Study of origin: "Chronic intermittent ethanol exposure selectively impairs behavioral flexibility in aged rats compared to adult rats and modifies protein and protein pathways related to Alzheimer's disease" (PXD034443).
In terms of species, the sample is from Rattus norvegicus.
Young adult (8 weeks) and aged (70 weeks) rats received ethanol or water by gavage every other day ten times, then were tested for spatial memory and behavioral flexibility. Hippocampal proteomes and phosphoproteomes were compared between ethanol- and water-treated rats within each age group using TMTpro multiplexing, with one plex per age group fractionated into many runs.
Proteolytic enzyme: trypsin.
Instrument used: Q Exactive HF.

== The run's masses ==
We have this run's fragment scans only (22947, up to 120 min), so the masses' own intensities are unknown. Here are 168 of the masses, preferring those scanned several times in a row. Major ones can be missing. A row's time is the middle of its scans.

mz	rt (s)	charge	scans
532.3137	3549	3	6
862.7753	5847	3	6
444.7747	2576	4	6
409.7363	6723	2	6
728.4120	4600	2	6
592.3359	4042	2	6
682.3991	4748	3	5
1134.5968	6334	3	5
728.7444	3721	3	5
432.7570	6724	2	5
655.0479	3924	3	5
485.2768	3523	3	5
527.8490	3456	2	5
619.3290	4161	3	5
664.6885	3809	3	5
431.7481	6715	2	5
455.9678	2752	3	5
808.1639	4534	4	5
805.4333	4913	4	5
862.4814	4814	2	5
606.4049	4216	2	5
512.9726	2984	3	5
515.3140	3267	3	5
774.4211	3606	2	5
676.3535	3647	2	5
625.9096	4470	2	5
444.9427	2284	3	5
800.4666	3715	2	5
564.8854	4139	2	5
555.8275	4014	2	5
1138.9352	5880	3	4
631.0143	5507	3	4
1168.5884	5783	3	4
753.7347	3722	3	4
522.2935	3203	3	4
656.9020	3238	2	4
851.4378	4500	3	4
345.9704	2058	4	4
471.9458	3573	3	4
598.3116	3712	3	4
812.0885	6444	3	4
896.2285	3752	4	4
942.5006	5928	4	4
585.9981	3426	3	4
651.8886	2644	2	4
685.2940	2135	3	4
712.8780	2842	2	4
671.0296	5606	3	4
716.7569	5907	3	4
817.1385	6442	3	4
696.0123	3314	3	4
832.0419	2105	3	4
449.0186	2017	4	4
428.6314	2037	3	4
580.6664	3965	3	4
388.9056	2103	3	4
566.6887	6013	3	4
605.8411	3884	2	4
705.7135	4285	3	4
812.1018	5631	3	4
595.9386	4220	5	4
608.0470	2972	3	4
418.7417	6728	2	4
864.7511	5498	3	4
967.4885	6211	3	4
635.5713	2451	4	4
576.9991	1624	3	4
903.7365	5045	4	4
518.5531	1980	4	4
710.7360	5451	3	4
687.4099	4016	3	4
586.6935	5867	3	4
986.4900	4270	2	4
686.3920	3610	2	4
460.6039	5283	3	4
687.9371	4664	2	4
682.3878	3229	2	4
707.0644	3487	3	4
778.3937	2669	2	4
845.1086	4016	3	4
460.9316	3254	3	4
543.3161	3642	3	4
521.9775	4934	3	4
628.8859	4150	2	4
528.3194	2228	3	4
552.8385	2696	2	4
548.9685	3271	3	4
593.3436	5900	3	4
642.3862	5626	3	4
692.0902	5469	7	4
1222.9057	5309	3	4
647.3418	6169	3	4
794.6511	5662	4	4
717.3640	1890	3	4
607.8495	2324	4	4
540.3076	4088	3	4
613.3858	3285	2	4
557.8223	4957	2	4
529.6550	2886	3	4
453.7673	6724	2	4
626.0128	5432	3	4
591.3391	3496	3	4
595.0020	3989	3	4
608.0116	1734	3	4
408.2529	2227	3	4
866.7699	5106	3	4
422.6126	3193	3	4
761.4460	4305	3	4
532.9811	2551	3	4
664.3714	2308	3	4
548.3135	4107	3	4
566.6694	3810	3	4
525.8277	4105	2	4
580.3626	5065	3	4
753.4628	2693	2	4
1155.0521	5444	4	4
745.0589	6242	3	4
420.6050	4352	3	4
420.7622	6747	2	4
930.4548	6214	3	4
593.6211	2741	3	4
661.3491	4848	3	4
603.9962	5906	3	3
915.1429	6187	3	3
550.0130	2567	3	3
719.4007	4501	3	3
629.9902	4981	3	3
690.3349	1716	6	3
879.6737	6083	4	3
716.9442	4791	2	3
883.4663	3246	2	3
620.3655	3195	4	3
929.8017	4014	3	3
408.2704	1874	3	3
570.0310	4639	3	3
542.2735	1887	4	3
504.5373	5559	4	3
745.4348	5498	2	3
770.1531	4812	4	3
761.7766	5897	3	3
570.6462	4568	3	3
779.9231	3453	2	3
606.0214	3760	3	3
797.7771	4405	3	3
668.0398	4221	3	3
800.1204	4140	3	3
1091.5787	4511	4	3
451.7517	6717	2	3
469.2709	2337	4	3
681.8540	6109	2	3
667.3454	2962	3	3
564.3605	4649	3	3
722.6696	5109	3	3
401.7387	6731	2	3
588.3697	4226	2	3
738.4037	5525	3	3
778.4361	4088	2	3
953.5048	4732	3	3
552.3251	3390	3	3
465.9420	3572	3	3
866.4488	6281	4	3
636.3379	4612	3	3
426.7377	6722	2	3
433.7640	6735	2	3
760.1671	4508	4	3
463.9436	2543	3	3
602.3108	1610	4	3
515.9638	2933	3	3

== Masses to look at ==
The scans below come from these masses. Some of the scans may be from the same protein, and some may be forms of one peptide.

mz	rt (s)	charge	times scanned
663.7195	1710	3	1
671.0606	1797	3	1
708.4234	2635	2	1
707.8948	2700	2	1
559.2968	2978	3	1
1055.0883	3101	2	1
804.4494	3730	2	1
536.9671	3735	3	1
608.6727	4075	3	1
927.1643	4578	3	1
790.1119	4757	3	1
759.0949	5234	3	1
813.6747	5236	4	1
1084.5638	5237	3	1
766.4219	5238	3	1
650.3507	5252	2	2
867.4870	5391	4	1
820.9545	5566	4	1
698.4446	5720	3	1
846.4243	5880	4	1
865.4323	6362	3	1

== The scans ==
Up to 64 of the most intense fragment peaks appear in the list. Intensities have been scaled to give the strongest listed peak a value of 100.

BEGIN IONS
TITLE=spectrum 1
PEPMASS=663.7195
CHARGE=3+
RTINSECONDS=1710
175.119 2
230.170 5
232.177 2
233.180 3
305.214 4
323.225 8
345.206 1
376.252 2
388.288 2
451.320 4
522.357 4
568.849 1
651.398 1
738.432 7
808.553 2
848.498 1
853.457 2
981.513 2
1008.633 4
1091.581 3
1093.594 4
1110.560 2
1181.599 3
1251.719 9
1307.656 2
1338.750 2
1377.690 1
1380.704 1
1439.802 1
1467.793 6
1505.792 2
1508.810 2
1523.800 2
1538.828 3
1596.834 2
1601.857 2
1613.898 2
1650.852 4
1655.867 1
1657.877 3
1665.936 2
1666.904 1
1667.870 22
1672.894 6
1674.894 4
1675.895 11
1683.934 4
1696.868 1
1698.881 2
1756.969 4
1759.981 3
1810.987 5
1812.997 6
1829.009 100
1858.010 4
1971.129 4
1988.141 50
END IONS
Peak assignments: 451.320 [y1], 522.357 [y2], 651.398 [y3], 738.432 [y4], 853.457 [y5], 981.513 [y6], 1110.560 [y7], 1181.599 [y8], 1613.898 [y9], 376.252 [b1], 808.553 [b2], 1008.633 [b4], 568.849 [b5++], 1251.719 [b6], 1338.750 [b7], 1467.793 [b8], 1538.828 [b9], 1439.802 [a8], 305.214 [tag ion]
Proposed sequence: [+304.2071]-AK[+304.2071]AEQDSEAK[+304.2071] 0.99

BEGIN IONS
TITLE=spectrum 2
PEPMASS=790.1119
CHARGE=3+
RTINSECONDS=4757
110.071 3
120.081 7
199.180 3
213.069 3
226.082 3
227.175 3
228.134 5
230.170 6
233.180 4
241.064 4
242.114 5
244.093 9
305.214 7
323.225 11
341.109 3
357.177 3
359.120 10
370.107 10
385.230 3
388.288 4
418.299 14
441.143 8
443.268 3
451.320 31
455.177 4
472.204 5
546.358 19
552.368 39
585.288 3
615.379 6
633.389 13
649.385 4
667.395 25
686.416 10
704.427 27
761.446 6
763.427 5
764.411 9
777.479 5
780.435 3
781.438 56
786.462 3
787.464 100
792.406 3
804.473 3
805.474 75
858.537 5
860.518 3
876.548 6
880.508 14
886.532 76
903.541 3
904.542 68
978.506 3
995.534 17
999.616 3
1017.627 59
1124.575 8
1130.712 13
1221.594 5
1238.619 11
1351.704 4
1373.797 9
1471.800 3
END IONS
Peak assignments: 451.320 [y1], 552.368 [y2], 667.395 [y3], 781.438 [y4], 880.508 [y5], 995.534 [y6], 1124.575 [y7], 1238.619 [y8], 1351.704 [y9], 418.299 [b1], 546.358 [b2], 633.389 [b3], 704.427 [b4], 805.474 [b5], 904.542 [b6], 1017.627 [b7], 1130.712 [b8], 1373.797 [b10], 649.385 [y3-H2O], 763.427 [y4-H2O], 764.411 [y4-NH3], 978.506 [y6-NH3], 1221.594 [y8-NH3], 615.379 [b3-H2O], 686.416 [b4-H2O], 787.464 [b5-H2O], 886.532 [b6-H2O], 999.616 [b7-H2O], 1471.800 [b11-NH3], 777.479 [a5], 876.548 [a6], 199.180 [int. LL-CO], 226.082 [int. NE-H2O], 227.175 [int. LL], 228.134 [int. LN], 244.093 [int. NE], 341.109 [int. NED-H2O], 357.177 [int. LNE], 359.120 [int. NED], 472.204 [int. LNED], 305.214 [tag ion]
Proposed sequence: [+304.2071]-IQSATVLLNEDVNDTK[+304.2071] 0.99

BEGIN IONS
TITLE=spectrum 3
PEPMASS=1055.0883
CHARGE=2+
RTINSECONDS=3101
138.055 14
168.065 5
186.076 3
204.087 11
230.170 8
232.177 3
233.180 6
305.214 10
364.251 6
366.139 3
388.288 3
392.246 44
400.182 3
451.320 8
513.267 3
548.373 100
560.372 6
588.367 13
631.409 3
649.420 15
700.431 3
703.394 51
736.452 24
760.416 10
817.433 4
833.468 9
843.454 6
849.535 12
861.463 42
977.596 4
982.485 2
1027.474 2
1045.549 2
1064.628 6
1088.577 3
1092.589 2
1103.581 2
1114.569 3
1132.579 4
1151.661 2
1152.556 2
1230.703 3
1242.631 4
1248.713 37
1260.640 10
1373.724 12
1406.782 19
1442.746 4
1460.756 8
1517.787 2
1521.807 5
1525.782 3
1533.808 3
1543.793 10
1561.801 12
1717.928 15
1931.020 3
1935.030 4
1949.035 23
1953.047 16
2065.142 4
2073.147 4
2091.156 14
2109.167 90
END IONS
Peak assignments: 451.320 [y1], 548.373 [y2], 649.420 [y3], 736.452 [y4], 849.535 [y5], 977.596 [y6], 1064.628 [y7], 1151.661 [y8], 1248.713 [y9], 1406.782 [y11], 1521.807 [y12], 1717.928 [y14], 392.246 [b1], 588.367 [b3], 703.394 [b4], 760.416 [b5], 861.463 [b6], 1045.549 [b8], 1132.579 [b9], 1260.640 [b10], 1373.724 [b11], 1460.756 [b12], 1561.801 [b13], 631.409 [y3-H2O], 1230.703 [y9-H2O], 843.454 [b6-H2O], 1114.569 [b9-H2O], 1242.631 [b10-H2O], 1442.746 [b12-H2O], 1543.793 [b13-H2O], 364.251 [a1], 560.372 [a3], 833.468 [a6], 1533.808 [a13], 2109.167 [p], 400.182 [int. PSSQ], 513.267 [int. PSSQL], 305.214 [tag ion]
Proposed sequence: [+304.2071]-SPVN[+0.9840]GTPSSQLSTPK[+304.2071] 0.99

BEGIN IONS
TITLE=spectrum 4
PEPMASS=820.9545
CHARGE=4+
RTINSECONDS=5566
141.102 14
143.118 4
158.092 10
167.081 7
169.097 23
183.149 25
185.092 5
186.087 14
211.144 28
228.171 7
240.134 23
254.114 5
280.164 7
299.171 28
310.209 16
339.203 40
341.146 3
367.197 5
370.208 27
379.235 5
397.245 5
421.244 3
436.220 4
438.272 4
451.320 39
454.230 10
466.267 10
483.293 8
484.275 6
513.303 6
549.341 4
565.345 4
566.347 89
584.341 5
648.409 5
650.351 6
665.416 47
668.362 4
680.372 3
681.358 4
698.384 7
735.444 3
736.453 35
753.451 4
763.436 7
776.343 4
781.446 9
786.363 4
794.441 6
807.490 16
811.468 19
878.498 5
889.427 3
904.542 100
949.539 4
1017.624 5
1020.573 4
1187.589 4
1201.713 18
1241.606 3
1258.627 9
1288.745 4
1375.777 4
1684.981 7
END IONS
Peak assignments: 451.320 [y1], 566.347 [y2], 665.416 [y3], 736.453 [y4], 807.490 [y5], 904.542 [y6], 1017.624 [y7], 1201.713 [y9], 1288.745 [y10], 1375.777 [y11], 1684.981 [y14], 186.087 [b2], 299.171 [b3], 370.208 [b4], 483.293 [b5], 584.341 [b6], 698.384 [b7], 811.468 [b8], 1187.589 [b12], 1258.627 [b13], 466.267 [b5-NH3], 680.372 [b7-H2O], 681.358 [b7-NH3], 794.441 [b8-NH3], 1241.606 [b13-NH3], 158.092 [a2], 141.102 [int. AP-CO], 167.081 [int. SP-H2O], 169.097 [int. AP], 183.149 [int. PL-CO], 185.092 [int. SP], 211.144 [int. PL], 240.134 [int. PAA], 339.203 [int. PLQ], 397.245 [int. PLVS], 438.272 [int. QPLV], 454.230 [int. PAAVD], 484.275 [int. PLVSS], 549.341 [int. PLQPL], 648.409 [int. PLQPLV]
Proposed sequence: NAIAITNISSSDAPLQPLVSSPSLPAAVDK[+304.2071] 0.99

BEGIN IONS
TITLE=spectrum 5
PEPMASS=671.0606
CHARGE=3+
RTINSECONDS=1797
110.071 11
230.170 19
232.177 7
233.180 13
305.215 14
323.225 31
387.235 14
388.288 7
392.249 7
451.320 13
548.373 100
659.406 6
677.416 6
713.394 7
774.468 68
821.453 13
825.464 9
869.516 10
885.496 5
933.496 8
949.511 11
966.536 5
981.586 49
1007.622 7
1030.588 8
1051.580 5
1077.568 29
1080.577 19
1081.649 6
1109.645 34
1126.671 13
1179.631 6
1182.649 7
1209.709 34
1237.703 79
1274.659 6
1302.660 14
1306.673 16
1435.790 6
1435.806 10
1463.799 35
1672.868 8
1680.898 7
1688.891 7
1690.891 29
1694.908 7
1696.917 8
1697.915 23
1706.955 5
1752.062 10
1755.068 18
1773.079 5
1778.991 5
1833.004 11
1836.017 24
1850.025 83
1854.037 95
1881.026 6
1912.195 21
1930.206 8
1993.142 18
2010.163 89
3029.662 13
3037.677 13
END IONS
Peak assignments: 451.320 [y1], 548.373 [y2], 677.416 [y3], 774.468 [y4], 1030.588 [y6], 1274.659 [y8], 981.586 [b3], 1109.645 [b4], 1237.703 [b5], 1463.799 [b7], 659.406 [y3-H2O], 885.496 [y5-NH3], 1081.649 [a4], 1209.709 [a5], 1435.806 [a7], 305.215 [tag ion]
Proposed sequence: [+304.2071]-K[+304.2071]EDQQPEPK[+304.2071] 0.99

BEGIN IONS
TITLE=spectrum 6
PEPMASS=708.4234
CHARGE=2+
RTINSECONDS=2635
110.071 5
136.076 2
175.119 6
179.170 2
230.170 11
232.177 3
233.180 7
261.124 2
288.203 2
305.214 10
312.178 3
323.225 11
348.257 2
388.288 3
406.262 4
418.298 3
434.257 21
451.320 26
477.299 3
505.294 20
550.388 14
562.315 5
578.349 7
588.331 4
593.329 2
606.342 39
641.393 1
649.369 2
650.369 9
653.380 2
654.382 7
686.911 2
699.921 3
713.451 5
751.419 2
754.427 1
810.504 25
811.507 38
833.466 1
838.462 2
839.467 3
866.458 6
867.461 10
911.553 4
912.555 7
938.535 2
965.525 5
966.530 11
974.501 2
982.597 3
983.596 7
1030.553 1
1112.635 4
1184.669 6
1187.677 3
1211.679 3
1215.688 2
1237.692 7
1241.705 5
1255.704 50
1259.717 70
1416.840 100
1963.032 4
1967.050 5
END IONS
Peak assignments: 451.320 [y1], 550.388 [y2], 713.451 [y3], 810.504 [y4], 911.553 [y5], 982.597 [y6], 434.257 [b1], 505.294 [b2], 606.342 [b3], 866.458 [b5], 965.525 [b6], 588.331 [b3-H2O], 406.262 [a1], 477.299 [a2], 578.349 [a3], 838.462 [a5], 136.076 [immonium Y], 305.214 [tag ion]
Proposed sequence: [+304.2071]-EATPYVK[+304.2071] 0.99

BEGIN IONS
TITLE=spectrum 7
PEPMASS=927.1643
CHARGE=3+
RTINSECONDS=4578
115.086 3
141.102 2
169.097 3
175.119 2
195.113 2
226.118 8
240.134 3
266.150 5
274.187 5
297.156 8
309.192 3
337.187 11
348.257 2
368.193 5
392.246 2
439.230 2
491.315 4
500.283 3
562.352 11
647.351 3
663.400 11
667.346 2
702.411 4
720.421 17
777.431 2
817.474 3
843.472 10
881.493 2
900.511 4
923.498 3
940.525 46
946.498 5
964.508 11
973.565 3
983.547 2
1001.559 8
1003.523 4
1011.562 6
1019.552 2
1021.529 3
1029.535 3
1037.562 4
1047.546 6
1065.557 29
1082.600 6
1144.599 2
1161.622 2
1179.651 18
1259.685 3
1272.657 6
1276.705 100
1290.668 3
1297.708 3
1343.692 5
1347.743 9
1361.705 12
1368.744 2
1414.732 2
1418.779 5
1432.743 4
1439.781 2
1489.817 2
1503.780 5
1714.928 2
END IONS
Peak assignments: 175.119 [y1], 274.187 [y2], 500.283 [y4], 647.351 [y5], 843.472 [y7], 940.525 [y8], 1011.562 [y9], 1082.600 [y10], 1179.651 [y11], 1276.705 [y12], 1347.743 [y13], 1418.779 [y14], 1489.817 [y15], 1714.928 [y17], 392.246 [b1], 491.315 [b2], 562.352 [b3], 663.400 [b4], 720.421 [b5], 817.474 [b6], 964.508 [b7], 1065.557 [b8], 1290.668 [b10], 1361.705 [b11], 1432.743 [b12], 1503.780 [b13], 923.498 [y8-NH3], 1259.685 [y12-NH3], 1021.529 [y20-H2O++], 702.411 [b5-H2O], 900.511 [b7-CH4SO], 946.498 [b7-H2O], 1001.559 [b8-CH4SO], 1047.546 [b8-H2O], 1144.599 [b9-H2O], 1272.657 [b10-H2O], 1297.708 [b11-CH4SO], 1343.692 [b11-H2O], 1368.744 [b12-CH4SO], 1414.732 [b12-H2O], 1439.781 [b13-CH4SO], 1037.562 [a8], 141.102 [int. AP-CO], 169.097 [int. AP], 195.113 [int. PP], 226.118 [int. PQ], 240.134 [int. AAP], 266.150 [int. APP], 297.156 [int. PQA], 337.187 [int. AAPP], 368.193 [int. PQAA], 439.230 [int. PQAAA], 667.346 [int. PPVFPE]
Proposed sequence: [+304.2071]-SVATGPM[+15.9949]TPQAAAPPAAPPVFPEVR 0.99

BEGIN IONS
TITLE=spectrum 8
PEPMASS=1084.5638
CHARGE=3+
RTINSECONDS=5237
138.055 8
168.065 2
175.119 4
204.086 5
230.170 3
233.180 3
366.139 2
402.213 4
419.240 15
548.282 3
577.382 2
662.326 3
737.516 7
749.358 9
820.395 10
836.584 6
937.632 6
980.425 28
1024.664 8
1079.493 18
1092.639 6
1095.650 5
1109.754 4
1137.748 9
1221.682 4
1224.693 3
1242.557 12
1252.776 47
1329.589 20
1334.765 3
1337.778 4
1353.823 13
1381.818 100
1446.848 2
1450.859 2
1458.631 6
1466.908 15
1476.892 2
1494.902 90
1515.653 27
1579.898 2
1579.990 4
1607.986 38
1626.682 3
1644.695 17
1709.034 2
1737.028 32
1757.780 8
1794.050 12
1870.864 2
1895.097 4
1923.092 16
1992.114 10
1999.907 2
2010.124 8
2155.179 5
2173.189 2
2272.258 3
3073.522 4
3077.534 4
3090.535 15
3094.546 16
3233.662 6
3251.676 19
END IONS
Peak assignments: 175.119 [y1], 419.240 [y3], 548.282 [y4], 662.326 [y5], 749.358 [y6], 820.395 [y7], 980.425 [y8], 1079.493 [y9], 1242.557 [y10], 1329.589 [y11], 1458.631 [y12], 1515.653 [y13], 1644.695 [y14], 1757.780 [y15], 1870.864 [y16], 1999.907 [y17], 737.516 [b1], 836.584 [b2], 937.632 [b3], 1024.664 [b4], 1137.748 [b5], 1252.776 [b6], 1381.818 [b7], 1494.902 [b8], 1607.986 [b9], 1737.028 [b10], 1794.050 [b11], 1923.092 [b12], 2010.124 [b13], 2173.189 [b14], 2272.258 [b15], 402.213 [y3-NH3], 1626.682 [y14-H2O], 1476.892 [b8-H2O], 1992.114 [b13-H2O], 2155.179 [b14-H2O], 1109.754 [a5], 1353.823 [a7], 1466.908 [a8], 1579.990 [a9], 1709.034 [a10], 1895.097 [a12], 3251.676 [p]
Proposed sequence: [+304.2071]-K[+304.2071]VTSLDELLEGESYVC[+57.0215]ASNEPFR 0.99

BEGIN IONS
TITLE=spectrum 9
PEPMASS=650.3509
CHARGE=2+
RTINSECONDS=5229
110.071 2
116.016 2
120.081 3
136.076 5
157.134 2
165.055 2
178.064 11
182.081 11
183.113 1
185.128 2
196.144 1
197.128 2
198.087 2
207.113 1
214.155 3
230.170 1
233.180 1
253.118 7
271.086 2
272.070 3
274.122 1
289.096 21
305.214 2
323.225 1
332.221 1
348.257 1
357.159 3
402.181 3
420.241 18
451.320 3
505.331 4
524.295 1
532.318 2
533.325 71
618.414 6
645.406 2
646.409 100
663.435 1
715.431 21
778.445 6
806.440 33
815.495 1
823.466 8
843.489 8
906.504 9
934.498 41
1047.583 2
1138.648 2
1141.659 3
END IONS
Peak assignments: 182.081 [y1], 253.118 [y2], 420.241 [b1], 533.325 [b2], 646.409 [b3], 806.440 [b4], 934.498 [b5], 1047.583 [b6], 505.331 [a2], 618.414 [a3], 778.445 [a4], 906.504 [a5], 157.134 [int. IA-CO], 185.128 [int. IA], 274.122 [int. IC[+57.0215]], 289.096 [int. C[+57.0215]Q], 402.181 [int. IC[+57.0215]Q], 136.076 [immonium Y], 305.214 [tag ion]
Proposed sequence: [+304.2071]-DIIC[+57.0215]QIAY 0.99

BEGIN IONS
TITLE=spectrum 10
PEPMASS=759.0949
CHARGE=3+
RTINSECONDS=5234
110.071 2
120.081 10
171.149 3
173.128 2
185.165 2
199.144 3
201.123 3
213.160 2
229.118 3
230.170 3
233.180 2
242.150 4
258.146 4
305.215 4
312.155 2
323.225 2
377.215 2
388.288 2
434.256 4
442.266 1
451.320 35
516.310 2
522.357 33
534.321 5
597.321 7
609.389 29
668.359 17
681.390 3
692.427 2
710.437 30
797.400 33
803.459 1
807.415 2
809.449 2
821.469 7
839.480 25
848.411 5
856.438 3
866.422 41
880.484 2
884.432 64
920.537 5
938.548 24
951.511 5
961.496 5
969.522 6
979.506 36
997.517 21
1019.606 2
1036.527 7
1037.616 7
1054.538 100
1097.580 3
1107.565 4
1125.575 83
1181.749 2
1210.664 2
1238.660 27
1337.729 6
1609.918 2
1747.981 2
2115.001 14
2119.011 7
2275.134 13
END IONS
Peak assignments: 451.320 [y1], 522.357 [y2], 609.389 [y3], 710.437 [y4], 839.480 [y5], 938.548 [y6], 1037.616 [y7], 434.256 [b1], 597.321 [b2], 668.359 [b3], 797.400 [b4], 884.432 [b5], 997.517 [b6], 1054.538 [b7], 1125.575 [b8], 1238.660 [b9], 1337.729 [b10], 692.427 [y4-H2O], 821.469 [y5-H2O], 920.537 [y6-H2O], 1019.606 [y7-H2O], 866.422 [b5-H2O], 979.506 [b6-H2O], 1036.527 [b7-H2O], 1107.565 [b8-H2O], 856.438 [a5], 969.522 [a6], 1097.580 [a8], 1210.664 [a9], 171.149 [int. VV-CO], 173.128 [int. SI-CO], 185.165 [int. LV-CO], 199.144 [int. VV], 201.123 [int. SI], 213.160 [int. LV], 229.118 [int. VE], 242.150 [int. IGA], 258.146 [int. SIG], 305.215 [tag ion]
Proposed sequence: [+304.2071]-EYAESIGALVVETSAK[+304.2071] 0.99

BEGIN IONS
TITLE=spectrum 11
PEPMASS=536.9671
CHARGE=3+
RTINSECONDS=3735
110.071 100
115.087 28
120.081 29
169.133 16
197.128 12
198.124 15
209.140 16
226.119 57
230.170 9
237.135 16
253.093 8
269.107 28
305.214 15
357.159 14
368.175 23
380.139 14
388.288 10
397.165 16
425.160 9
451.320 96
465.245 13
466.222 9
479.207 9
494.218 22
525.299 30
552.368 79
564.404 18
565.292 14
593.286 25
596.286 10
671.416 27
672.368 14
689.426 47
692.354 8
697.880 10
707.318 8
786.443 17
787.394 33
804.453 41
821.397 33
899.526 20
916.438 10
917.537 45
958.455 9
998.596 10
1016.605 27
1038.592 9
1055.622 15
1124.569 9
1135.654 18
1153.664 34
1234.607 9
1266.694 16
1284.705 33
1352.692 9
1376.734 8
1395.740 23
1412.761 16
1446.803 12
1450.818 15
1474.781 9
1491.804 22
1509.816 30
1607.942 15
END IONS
Peak assignments: 451.320 [y1], 564.404 [y2], 525.299 [b2], 672.368 [b3], 787.394 [b4], 916.438 [b5], 804.453 [p++], 120.081 [immonium F], 305.214 [tag ion]
Proposed sequence: [+304.2071]-GYFDEQLK[+304.2071] at M+1 0.85

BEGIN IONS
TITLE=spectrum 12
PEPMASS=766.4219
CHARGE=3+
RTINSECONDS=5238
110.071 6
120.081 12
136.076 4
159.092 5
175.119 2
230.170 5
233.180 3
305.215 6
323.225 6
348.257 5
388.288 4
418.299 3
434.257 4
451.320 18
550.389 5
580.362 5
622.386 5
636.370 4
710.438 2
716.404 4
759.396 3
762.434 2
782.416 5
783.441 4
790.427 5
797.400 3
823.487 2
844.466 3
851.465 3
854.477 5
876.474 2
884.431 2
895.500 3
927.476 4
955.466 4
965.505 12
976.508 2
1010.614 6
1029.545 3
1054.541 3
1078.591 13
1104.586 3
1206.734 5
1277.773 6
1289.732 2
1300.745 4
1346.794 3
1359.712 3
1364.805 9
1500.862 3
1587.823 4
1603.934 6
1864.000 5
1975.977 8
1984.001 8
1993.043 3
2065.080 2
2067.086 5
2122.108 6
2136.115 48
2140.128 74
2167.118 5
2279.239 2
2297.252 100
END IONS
Peak assignments: 451.320 [y1], 710.438 [y4], 1300.745 [y10], 1500.862 [y12], 1864.000 [y15], 434.257 [b1], 797.400 [b4], 884.431 [b5], 1054.541 [b7], 1587.823 [b12], 2297.252 [p], 136.076 [immonium Y], 305.215 [tag ion]
Proposed sequence: [+304.2071]-EYAESIGALVVETSAK[+304.2071] with a sodium ion in place of a proton (+21.982 Da) (unlocalised) 0.40

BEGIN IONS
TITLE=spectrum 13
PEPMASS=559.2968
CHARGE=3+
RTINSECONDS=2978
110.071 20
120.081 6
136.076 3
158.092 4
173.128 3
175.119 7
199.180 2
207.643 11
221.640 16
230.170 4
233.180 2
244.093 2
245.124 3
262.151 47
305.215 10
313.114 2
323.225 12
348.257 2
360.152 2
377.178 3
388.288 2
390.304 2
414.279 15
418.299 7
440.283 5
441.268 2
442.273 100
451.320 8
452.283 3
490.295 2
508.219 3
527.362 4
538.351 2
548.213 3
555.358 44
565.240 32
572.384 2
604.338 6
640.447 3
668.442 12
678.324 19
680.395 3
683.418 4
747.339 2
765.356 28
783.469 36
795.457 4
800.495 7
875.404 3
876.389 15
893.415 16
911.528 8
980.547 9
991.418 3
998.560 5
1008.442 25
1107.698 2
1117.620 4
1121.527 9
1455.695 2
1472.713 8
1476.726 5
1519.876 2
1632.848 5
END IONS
Peak assignments: 175.119 [y1], 262.151 [y2], 377.178 [y3], 508.219 [y4], 565.240 [y5], 678.324 [y6], 765.356 [y7], 893.415 [y8], 1008.442 [y9], 1121.527 [y10], 442.273 [b1], 221.640 [b1++], 555.358 [b2], 668.442 [b3], 783.469 [b4], 911.528 [b5], 998.560 [b6], 158.092 [y1-NH3], 245.124 [y2-NH3], 360.152 [y3-NH3], 548.213 [y5-NH3], 747.339 [y7-H2O], 875.404 [y8-H2O], 876.389 [y8-NH3], 991.418 [y9-NH3], 980.547 [b6-H2O], 414.279 [a1], 527.362 [a2], 640.447 [a3], 244.093 [int. DQ], 110.071 [immonium H], 305.215 [tag ion]
Proposed sequence: [+304.2071]-HILDQSLGMDSR 0.99

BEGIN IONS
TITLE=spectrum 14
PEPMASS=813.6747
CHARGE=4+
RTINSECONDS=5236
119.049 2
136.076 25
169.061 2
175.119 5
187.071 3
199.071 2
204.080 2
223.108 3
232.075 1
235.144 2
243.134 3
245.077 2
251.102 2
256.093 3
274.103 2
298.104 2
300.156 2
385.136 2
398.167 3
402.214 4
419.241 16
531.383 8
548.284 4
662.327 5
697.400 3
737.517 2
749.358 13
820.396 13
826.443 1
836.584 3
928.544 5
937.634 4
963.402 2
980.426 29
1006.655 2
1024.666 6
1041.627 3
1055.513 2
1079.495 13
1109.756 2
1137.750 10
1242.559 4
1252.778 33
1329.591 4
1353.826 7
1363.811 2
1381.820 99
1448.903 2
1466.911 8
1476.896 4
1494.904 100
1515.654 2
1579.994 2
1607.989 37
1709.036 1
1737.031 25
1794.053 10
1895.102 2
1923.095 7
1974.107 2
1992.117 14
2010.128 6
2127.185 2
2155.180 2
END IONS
Same neutral mass as scan 8, in a different charge state and at about the same time. Shared peaks include that scan's y5, y6, y7, y8, y9, y10, y11 and y13.
Peak assignments: 175.119 [y1], 419.241 [y3], 548.284 [y4], 662.327 [y5], 749.358 [y6], 820.396 [y7], 980.426 [y8], 1079.495 [y9], 1242.559 [y10], 1329.591 [y11], 1515.654 [y13], 737.517 [b1], 836.584 [b2], 937.634 [b3], 1024.666 [b4], 1137.750 [b5], 1252.778 [b6], 1381.820 [b7], 1494.904 [b8], 1607.989 [b9], 1737.031 [b10], 1794.053 [b11], 1923.095 [b12], 2010.128 [b13], 402.214 [y3-NH3], 963.402 [y8-NH3], 1006.655 [b4-H2O], 1363.811 [b7-H2O], 1476.896 [b8-H2O], 1992.117 [b13-H2O], 2155.180 [b14-H2O], 1109.756 [a5], 1353.826 [a7], 1466.911 [a8], 1579.994 [a9], 1709.036 [a10], 1895.102 [a12], 169.061 [int. EG-H2O], 187.071 [int. EG], 204.080 [int. C[+57.0215]A-CO], 223.108 [int. SY-CO], 232.075 [int. C[+57.0215]A], 243.134 [int. EL], 245.077 [int. DE], 251.102 [int. SY], 256.093 [int. GES-H2O], 274.103 [int. GES], 300.156 [int. LEG], 136.076 [immonium Y]
Proposed sequence: [+304.2071]-K[+304.2071]VTSLDELLEGESYVC[+57.0215]ASNEPFR 0.99

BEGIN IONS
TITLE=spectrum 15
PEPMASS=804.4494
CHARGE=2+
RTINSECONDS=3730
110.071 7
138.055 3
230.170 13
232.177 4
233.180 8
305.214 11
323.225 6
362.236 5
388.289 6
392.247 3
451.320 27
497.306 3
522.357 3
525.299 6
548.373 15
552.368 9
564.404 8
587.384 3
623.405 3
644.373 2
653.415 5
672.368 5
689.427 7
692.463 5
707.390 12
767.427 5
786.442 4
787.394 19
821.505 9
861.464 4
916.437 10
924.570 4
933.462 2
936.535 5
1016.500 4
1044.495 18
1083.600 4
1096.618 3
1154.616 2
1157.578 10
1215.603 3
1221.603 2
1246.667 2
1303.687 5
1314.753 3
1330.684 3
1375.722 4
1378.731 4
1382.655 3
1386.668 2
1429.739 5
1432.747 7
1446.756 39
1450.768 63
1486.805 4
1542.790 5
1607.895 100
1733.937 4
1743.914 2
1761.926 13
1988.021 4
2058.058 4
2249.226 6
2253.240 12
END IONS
Peak assignments: 451.320 [y1], 564.404 [y2], 692.463 [y3], 821.505 [y4], 936.535 [y5], 1083.600 [y6], 1246.667 [y7], 362.236 [b1], 525.299 [b2], 672.368 [b3], 787.394 [b4], 916.437 [b5], 1044.495 [b6], 1157.578 [b7], 497.306 [a2], 644.373 [a3], 1016.500 [a6], 1607.895 [p], 305.214 [tag ion]
Proposed sequence: [+304.2071]-GYFDEQLK[+304.2071] 0.99

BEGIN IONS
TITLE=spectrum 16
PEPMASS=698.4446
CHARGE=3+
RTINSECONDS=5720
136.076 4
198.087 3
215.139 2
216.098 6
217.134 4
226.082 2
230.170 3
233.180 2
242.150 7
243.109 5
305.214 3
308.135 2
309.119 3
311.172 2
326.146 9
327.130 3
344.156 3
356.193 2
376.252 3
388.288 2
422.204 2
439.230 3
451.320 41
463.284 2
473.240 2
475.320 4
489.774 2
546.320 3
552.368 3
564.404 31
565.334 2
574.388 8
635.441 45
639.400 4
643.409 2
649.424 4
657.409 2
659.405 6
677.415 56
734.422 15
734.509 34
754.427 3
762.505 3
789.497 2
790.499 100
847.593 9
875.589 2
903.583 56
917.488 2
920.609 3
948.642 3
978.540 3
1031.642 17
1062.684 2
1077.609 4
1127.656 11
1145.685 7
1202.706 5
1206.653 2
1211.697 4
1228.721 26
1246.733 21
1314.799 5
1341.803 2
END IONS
Peak assignments: 451.320 [y1], 564.404 [y2], 635.441 [y3], 734.509 [y4], 847.593 [y5], 948.642 [y6], 1062.684 [y7], 376.252 [b1], 463.284 [b2], 677.415 [b4], 790.499 [b5], 903.583 [b6], 1031.642 [b7], 1145.685 [b8], 1246.733 [b9], 643.409 [y9-H2O++], 546.320 [b3-H2O], 659.405 [b4-H2O], 1228.721 [b9-H2O], 1341.803 [b10-H2O], 649.424 [a4], 762.505 [a5], 875.589 [a6], 198.087 [int. NT-H2O], 215.139 [int. TL], 216.098 [int. NT], 242.150 [int. LQ], 243.109 [int. QN], 326.146 [int. QNT-H2O], 344.156 [int. QNT], 356.193 [int. LQN], 305.214 [tag ion]
Proposed sequence: [+304.2071]-ASTLLLQNTLVALK[+304.2071] 0.99

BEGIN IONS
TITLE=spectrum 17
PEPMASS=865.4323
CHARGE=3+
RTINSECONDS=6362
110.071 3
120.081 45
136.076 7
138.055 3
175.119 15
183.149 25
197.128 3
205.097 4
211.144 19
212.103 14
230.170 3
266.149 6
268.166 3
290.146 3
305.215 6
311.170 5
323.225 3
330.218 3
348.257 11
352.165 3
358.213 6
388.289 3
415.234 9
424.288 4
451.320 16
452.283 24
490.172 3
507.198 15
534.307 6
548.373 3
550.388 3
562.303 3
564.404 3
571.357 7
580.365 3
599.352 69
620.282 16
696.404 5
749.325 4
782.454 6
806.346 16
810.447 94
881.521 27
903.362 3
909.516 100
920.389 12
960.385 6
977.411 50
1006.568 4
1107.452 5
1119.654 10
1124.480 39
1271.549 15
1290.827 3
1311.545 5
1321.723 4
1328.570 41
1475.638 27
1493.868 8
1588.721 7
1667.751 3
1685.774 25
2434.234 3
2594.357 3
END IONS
Peak assignments: 175.119 [y1], 290.146 [y2], 507.198 [y4], 620.282 [y5], 749.325 [y6], 806.346 [y7], 920.389 [y8], 977.411 [y9], 1124.480 [y10], 1271.549 [y11], 1328.570 [y12], 1475.638 [y13], 1588.721 [y14], 1685.774 [y15], 452.283 [b1], 599.352 [b2], 696.404 [b3], 810.447 [b4], 909.516 [b5], 1006.568 [b6], 1119.654 [b7], 490.172 [y4-NH3], 903.362 [y8-NH3], 960.385 [y9-NH3], 1107.452 [y10-NH3], 1311.545 [y12-NH3], 1667.751 [y15-H2O], 424.288 [a1], 571.357 [a2], 782.454 [a4], 881.521 [a5], 183.149 [int. PL-CO], 197.128 [int. VP], 205.097 [int. FG], 211.144 [int. PL], 212.103 [int. PN], 311.170 [int. PNV], 352.165 [int. FGF], 358.213 [int. PLF], 415.234 [int. PLFG], 562.303 [int. PLFGF], 120.081 [immonium F], 305.215 [tag ion]
Proposed sequence: [+304.2071]-FFPNVPLFGFFGNGEIGC[+57.0215]DR 0.99

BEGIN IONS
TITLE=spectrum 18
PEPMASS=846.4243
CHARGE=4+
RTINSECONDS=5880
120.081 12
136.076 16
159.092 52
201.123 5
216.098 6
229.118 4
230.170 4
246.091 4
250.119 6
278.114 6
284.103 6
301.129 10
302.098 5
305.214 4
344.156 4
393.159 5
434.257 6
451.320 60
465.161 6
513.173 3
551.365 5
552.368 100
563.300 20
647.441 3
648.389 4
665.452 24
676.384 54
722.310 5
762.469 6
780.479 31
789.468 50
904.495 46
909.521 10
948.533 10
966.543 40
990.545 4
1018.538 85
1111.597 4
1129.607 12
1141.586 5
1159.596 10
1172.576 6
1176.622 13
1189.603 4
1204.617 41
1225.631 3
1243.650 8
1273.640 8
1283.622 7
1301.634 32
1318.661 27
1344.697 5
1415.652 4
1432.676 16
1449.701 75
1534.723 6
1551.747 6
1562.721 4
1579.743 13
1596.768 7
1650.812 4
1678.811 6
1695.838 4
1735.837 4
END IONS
Peak assignments: 451.320 [y1], 552.368 [y2], 665.452 [y3], 780.479 [y4], 909.521 [y5], 966.543 [y6], 1129.607 [y7], 1243.650 [y8], 1344.697 [y9], 434.257 [b1], 563.300 [b2], 676.384 [b3], 789.468 [b4], 904.495 [b5], 1018.538 [b6], 1204.617 [b7], 1318.661 [b8], 1449.701 [b9], 1596.768 [b10], 1695.838 [b11], 647.441 [y3-H2O], 762.469 [y4-H2O], 948.533 [y6-H2O], 1111.597 [y7-H2O], 1225.631 [y8-H2O], 1301.634 [b8-NH3], 1432.676 [b9-NH3], 1579.743 [b10-NH3], 1678.811 [b11-NH3], 1735.837 [b12-NH3], 648.389 [a3], 990.545 [a6], 1176.622 [a7], 201.123 [int. LD-CO], 216.098 [int. SQ], 229.118 [int. LD], 246.091 [int. NM], 250.119 [int. NY-CO], 278.114 [int. NY], 301.129 [int. NW], 302.098 [int. GED], 344.156 [int. GSQA], 393.159 [int. NMF], 465.161 [int. YGED], 120.081 [immonium F], 136.076 [immonium Y], 159.092 [immonium W], 305.214 [tag ion]
Proposed sequence: [+304.2071]-EEILDNWNMFVGSQATNYGEDLTK[+304.2071] 0.99

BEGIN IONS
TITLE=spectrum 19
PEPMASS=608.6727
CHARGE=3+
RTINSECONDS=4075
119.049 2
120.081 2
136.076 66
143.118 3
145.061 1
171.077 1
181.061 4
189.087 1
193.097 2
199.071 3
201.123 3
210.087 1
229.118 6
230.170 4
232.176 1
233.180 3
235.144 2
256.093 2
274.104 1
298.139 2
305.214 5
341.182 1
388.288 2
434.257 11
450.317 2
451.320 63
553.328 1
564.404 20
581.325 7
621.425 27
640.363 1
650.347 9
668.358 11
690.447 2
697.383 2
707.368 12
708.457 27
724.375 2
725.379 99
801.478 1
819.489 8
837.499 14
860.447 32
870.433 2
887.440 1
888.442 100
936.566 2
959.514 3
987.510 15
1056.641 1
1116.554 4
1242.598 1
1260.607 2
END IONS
Peak assignments: 451.320 [y1], 564.404 [y2], 621.425 [y3], 708.457 [y4], 837.499 [y5], 936.566 [y6], 434.257 [b1], 581.325 [b2], 668.358 [b3], 725.379 [b4], 888.442 [b5], 987.510 [b6], 1116.554 [b7], 1260.607 [b9], 690.447 [y4-H2O], 819.489 [y5-H2O], 650.347 [b3-H2O], 707.368 [b4-H2O], 870.433 [b5-H2O], 1242.598 [b9-H2O], 553.328 [a2], 640.363 [a3], 697.383 [a4], 860.447 [a5], 959.514 [a6], 145.061 [int. SG], 201.123 [int. VE-CO], 229.118 [int. VE], 256.093 [int. ESG-H2O], 274.104 [int. ESG], 120.081 [immonium F], 136.076 [immonium Y], 305.214 [tag ion]
Proposed sequence: [+304.2071]-EFSGYVESGLK[+304.2071] 0.99

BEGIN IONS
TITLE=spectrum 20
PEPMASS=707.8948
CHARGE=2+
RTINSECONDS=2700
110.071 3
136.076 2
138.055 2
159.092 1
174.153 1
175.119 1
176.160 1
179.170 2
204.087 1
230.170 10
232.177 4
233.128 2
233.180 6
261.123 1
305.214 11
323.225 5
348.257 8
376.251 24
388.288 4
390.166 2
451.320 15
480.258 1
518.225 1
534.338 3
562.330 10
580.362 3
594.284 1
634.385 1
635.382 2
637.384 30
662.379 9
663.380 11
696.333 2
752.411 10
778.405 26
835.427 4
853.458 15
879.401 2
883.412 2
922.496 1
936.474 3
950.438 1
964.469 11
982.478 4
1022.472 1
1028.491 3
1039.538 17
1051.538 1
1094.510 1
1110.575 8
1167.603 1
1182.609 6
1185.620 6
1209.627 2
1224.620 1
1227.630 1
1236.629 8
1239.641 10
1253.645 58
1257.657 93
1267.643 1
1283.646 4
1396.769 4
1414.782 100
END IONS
Peak assignments: 451.320 [y1], 580.362 [y2], 637.384 [y3], 752.411 [y4], 853.458 [y5], 1039.538 [y6], 376.251 [b1], 562.330 [b2], 663.380 [b3], 778.405 [b4], 835.427 [b5], 964.469 [b6], 348.257 [a1], 534.338 [a2], 635.382 [a3], 936.474 [a6], 1414.782 [p], 159.092 [immonium W], 305.214 [tag ion]
Proposed sequence: [+304.2071]-AWTDGEK[+304.2071] 0.99

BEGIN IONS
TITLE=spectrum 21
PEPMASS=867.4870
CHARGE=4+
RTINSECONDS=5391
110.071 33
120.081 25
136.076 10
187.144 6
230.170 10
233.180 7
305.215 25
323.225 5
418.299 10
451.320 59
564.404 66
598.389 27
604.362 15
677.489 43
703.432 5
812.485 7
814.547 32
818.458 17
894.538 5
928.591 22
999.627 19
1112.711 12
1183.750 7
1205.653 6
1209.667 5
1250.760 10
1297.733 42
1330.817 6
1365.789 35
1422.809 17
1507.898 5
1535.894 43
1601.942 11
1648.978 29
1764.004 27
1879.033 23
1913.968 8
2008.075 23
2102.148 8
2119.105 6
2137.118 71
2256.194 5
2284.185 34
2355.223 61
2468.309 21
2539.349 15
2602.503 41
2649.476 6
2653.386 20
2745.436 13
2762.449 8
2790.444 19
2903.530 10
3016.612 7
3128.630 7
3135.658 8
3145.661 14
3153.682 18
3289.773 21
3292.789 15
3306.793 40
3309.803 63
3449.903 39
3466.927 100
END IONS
Peak assignments: 451.320 [y1], 564.404 [y2], 677.489 [y3], 814.547 [y4], 928.591 [y5], 999.627 [y6], 1112.711 [y7], 1183.750 [y8], 1330.817 [y9], 2102.148 [y16], 2649.476 [y18], 418.299 [b1], 604.362 [b3], 703.432 [b4], 818.458 [b5], 1250.760 [b6], 1365.789 [b7], 1422.809 [b8], 1535.894 [b9], 1648.978 [b10], 1764.004 [b11], 1879.033 [b12], 2008.075 [b13], 2137.118 [b14], 2284.185 [b15], 2355.223 [b16], 2468.309 [b17], 2539.349 [b18], 2653.386 [b19], 2790.444 [b20], 2903.530 [b21], 3016.612 [b22], 2119.105 [b14-H2O], 1507.898 [a9], 2256.194 [a15], 2762.449 [a20], 3466.927 [p], 110.071 [immonium H], 120.081 [immonium F], 305.215 [tag ion]
Proposed sequence: [+304.2071]-LADVDK[+304.2071]DGLLDDEEFALANHLIK[+304.2071] 0.99

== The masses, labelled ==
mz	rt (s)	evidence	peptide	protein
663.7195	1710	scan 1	[+304.2071]-AK[+304.2071]AEQDSEAK[+304.2071]	Lactb
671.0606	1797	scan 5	[+304.2071]-K[+304.2071]EDQQPEPK[+304.2071]	Smap1
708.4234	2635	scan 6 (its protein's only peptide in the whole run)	[+304.2071]-EATPYVK[+304.2071]	Sntb1 (rests on one peptide)
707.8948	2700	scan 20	[+304.2071]-AWTDGEK[+304.2071]	Tenm4
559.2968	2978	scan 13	[+304.2071]-HILDQSLGMDSR	Gprin1
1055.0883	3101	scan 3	[+304.2071]-SPVN[+0.9840]GTPSSQLSTPK[+304.2071]	Dclk2
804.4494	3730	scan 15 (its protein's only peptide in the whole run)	[+304.2071]-GYFDEQLK[+304.2071]	Mrpl49 (rests on one peptide)
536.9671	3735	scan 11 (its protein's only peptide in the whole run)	[+304.2071]-GYFDEQLK[+304.2071] at M+1	Mrpl49 (rests on one peptide)
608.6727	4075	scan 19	[+304.2071]-EFSGYVESGLK[+304.2071]	Anxa7
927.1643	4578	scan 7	[+304.2071]-SVATGPM[+15.9949]TPQAAAPPAAPPVFPEVR	Gprin1
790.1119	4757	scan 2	[+304.2071]-IQSATVLLNEDVNDTK[+304.2071]	Fbxo22
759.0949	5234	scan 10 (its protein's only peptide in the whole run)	[+304.2071]-EYAESIGALVVETSAK[+304.2071]	Rab31 (rests on one peptide)
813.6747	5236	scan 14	[+304.2071]-K[+304.2071]VTSLDELLEGESYVC[+57.0215]ASNEPFR	Dclk2
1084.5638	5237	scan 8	[+304.2071]-K[+304.2071]VTSLDELLEGESYVC[+57.0215]ASNEPFR	Dclk2
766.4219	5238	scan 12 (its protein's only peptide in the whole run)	[+304.2071]-EYAESIGALVVETSAK[+304.2071] with a sodium ion in place of a proton (+21.982 Da) (unlocalised) (only a guess)	Rab31, if the peptide is right (rests on one peptide)
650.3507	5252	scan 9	[+304.2071]-DIIC[+57.0215]QIAY	Rpl5
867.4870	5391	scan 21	[+304.2071]-LADVDK[+304.2071]DGLLDDEEFALANHLIK[+304.2071]	Ehd1
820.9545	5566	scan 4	NAIAITNISSSDAPLQPLVSSPSLPAAVDK[+304.2071]	Smap1
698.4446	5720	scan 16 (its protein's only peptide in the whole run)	[+304.2071]-ASTLLLQNTLVALK[+304.2071]	Snx32 (rests on one peptide)
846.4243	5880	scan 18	[+304.2071]-EEILDNWNMFVGSQATNYGEDLTK[+304.2071]	Rcn1
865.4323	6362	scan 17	[+304.2071]-FFPNVPLFGFFGNGEIGC[+57.0215]DR	Fbxo22

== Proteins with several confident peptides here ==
- Scans 2 and 17: 2 peptides of F-box protein 22 (Fbxo22, Q32Q88). These scans cover residues 281-296 and 344-363 of its 399 residues.
- Scans 3, 8 and 14: 2 peptides of Serine/threonine-protein kinase DCLK2 (Dclk2, Q5MPA9). These scans cover residues 131-153 and 334-348 of its 767 residues.
- Scans 4 and 5: 2 peptides of Small ArfGAP 1 (Smap1, A0ABK0L9X6). These scans cover residues 234-263 and 298-306 of its 569 residues.
- Scans 7 and 13: 2 peptides of G protein-regulated inducer of neurite outgrowth 1 (Gprin1, A0A8I6AJM0). These scans cover residues 17-28 and 772-796 of its 914 residues.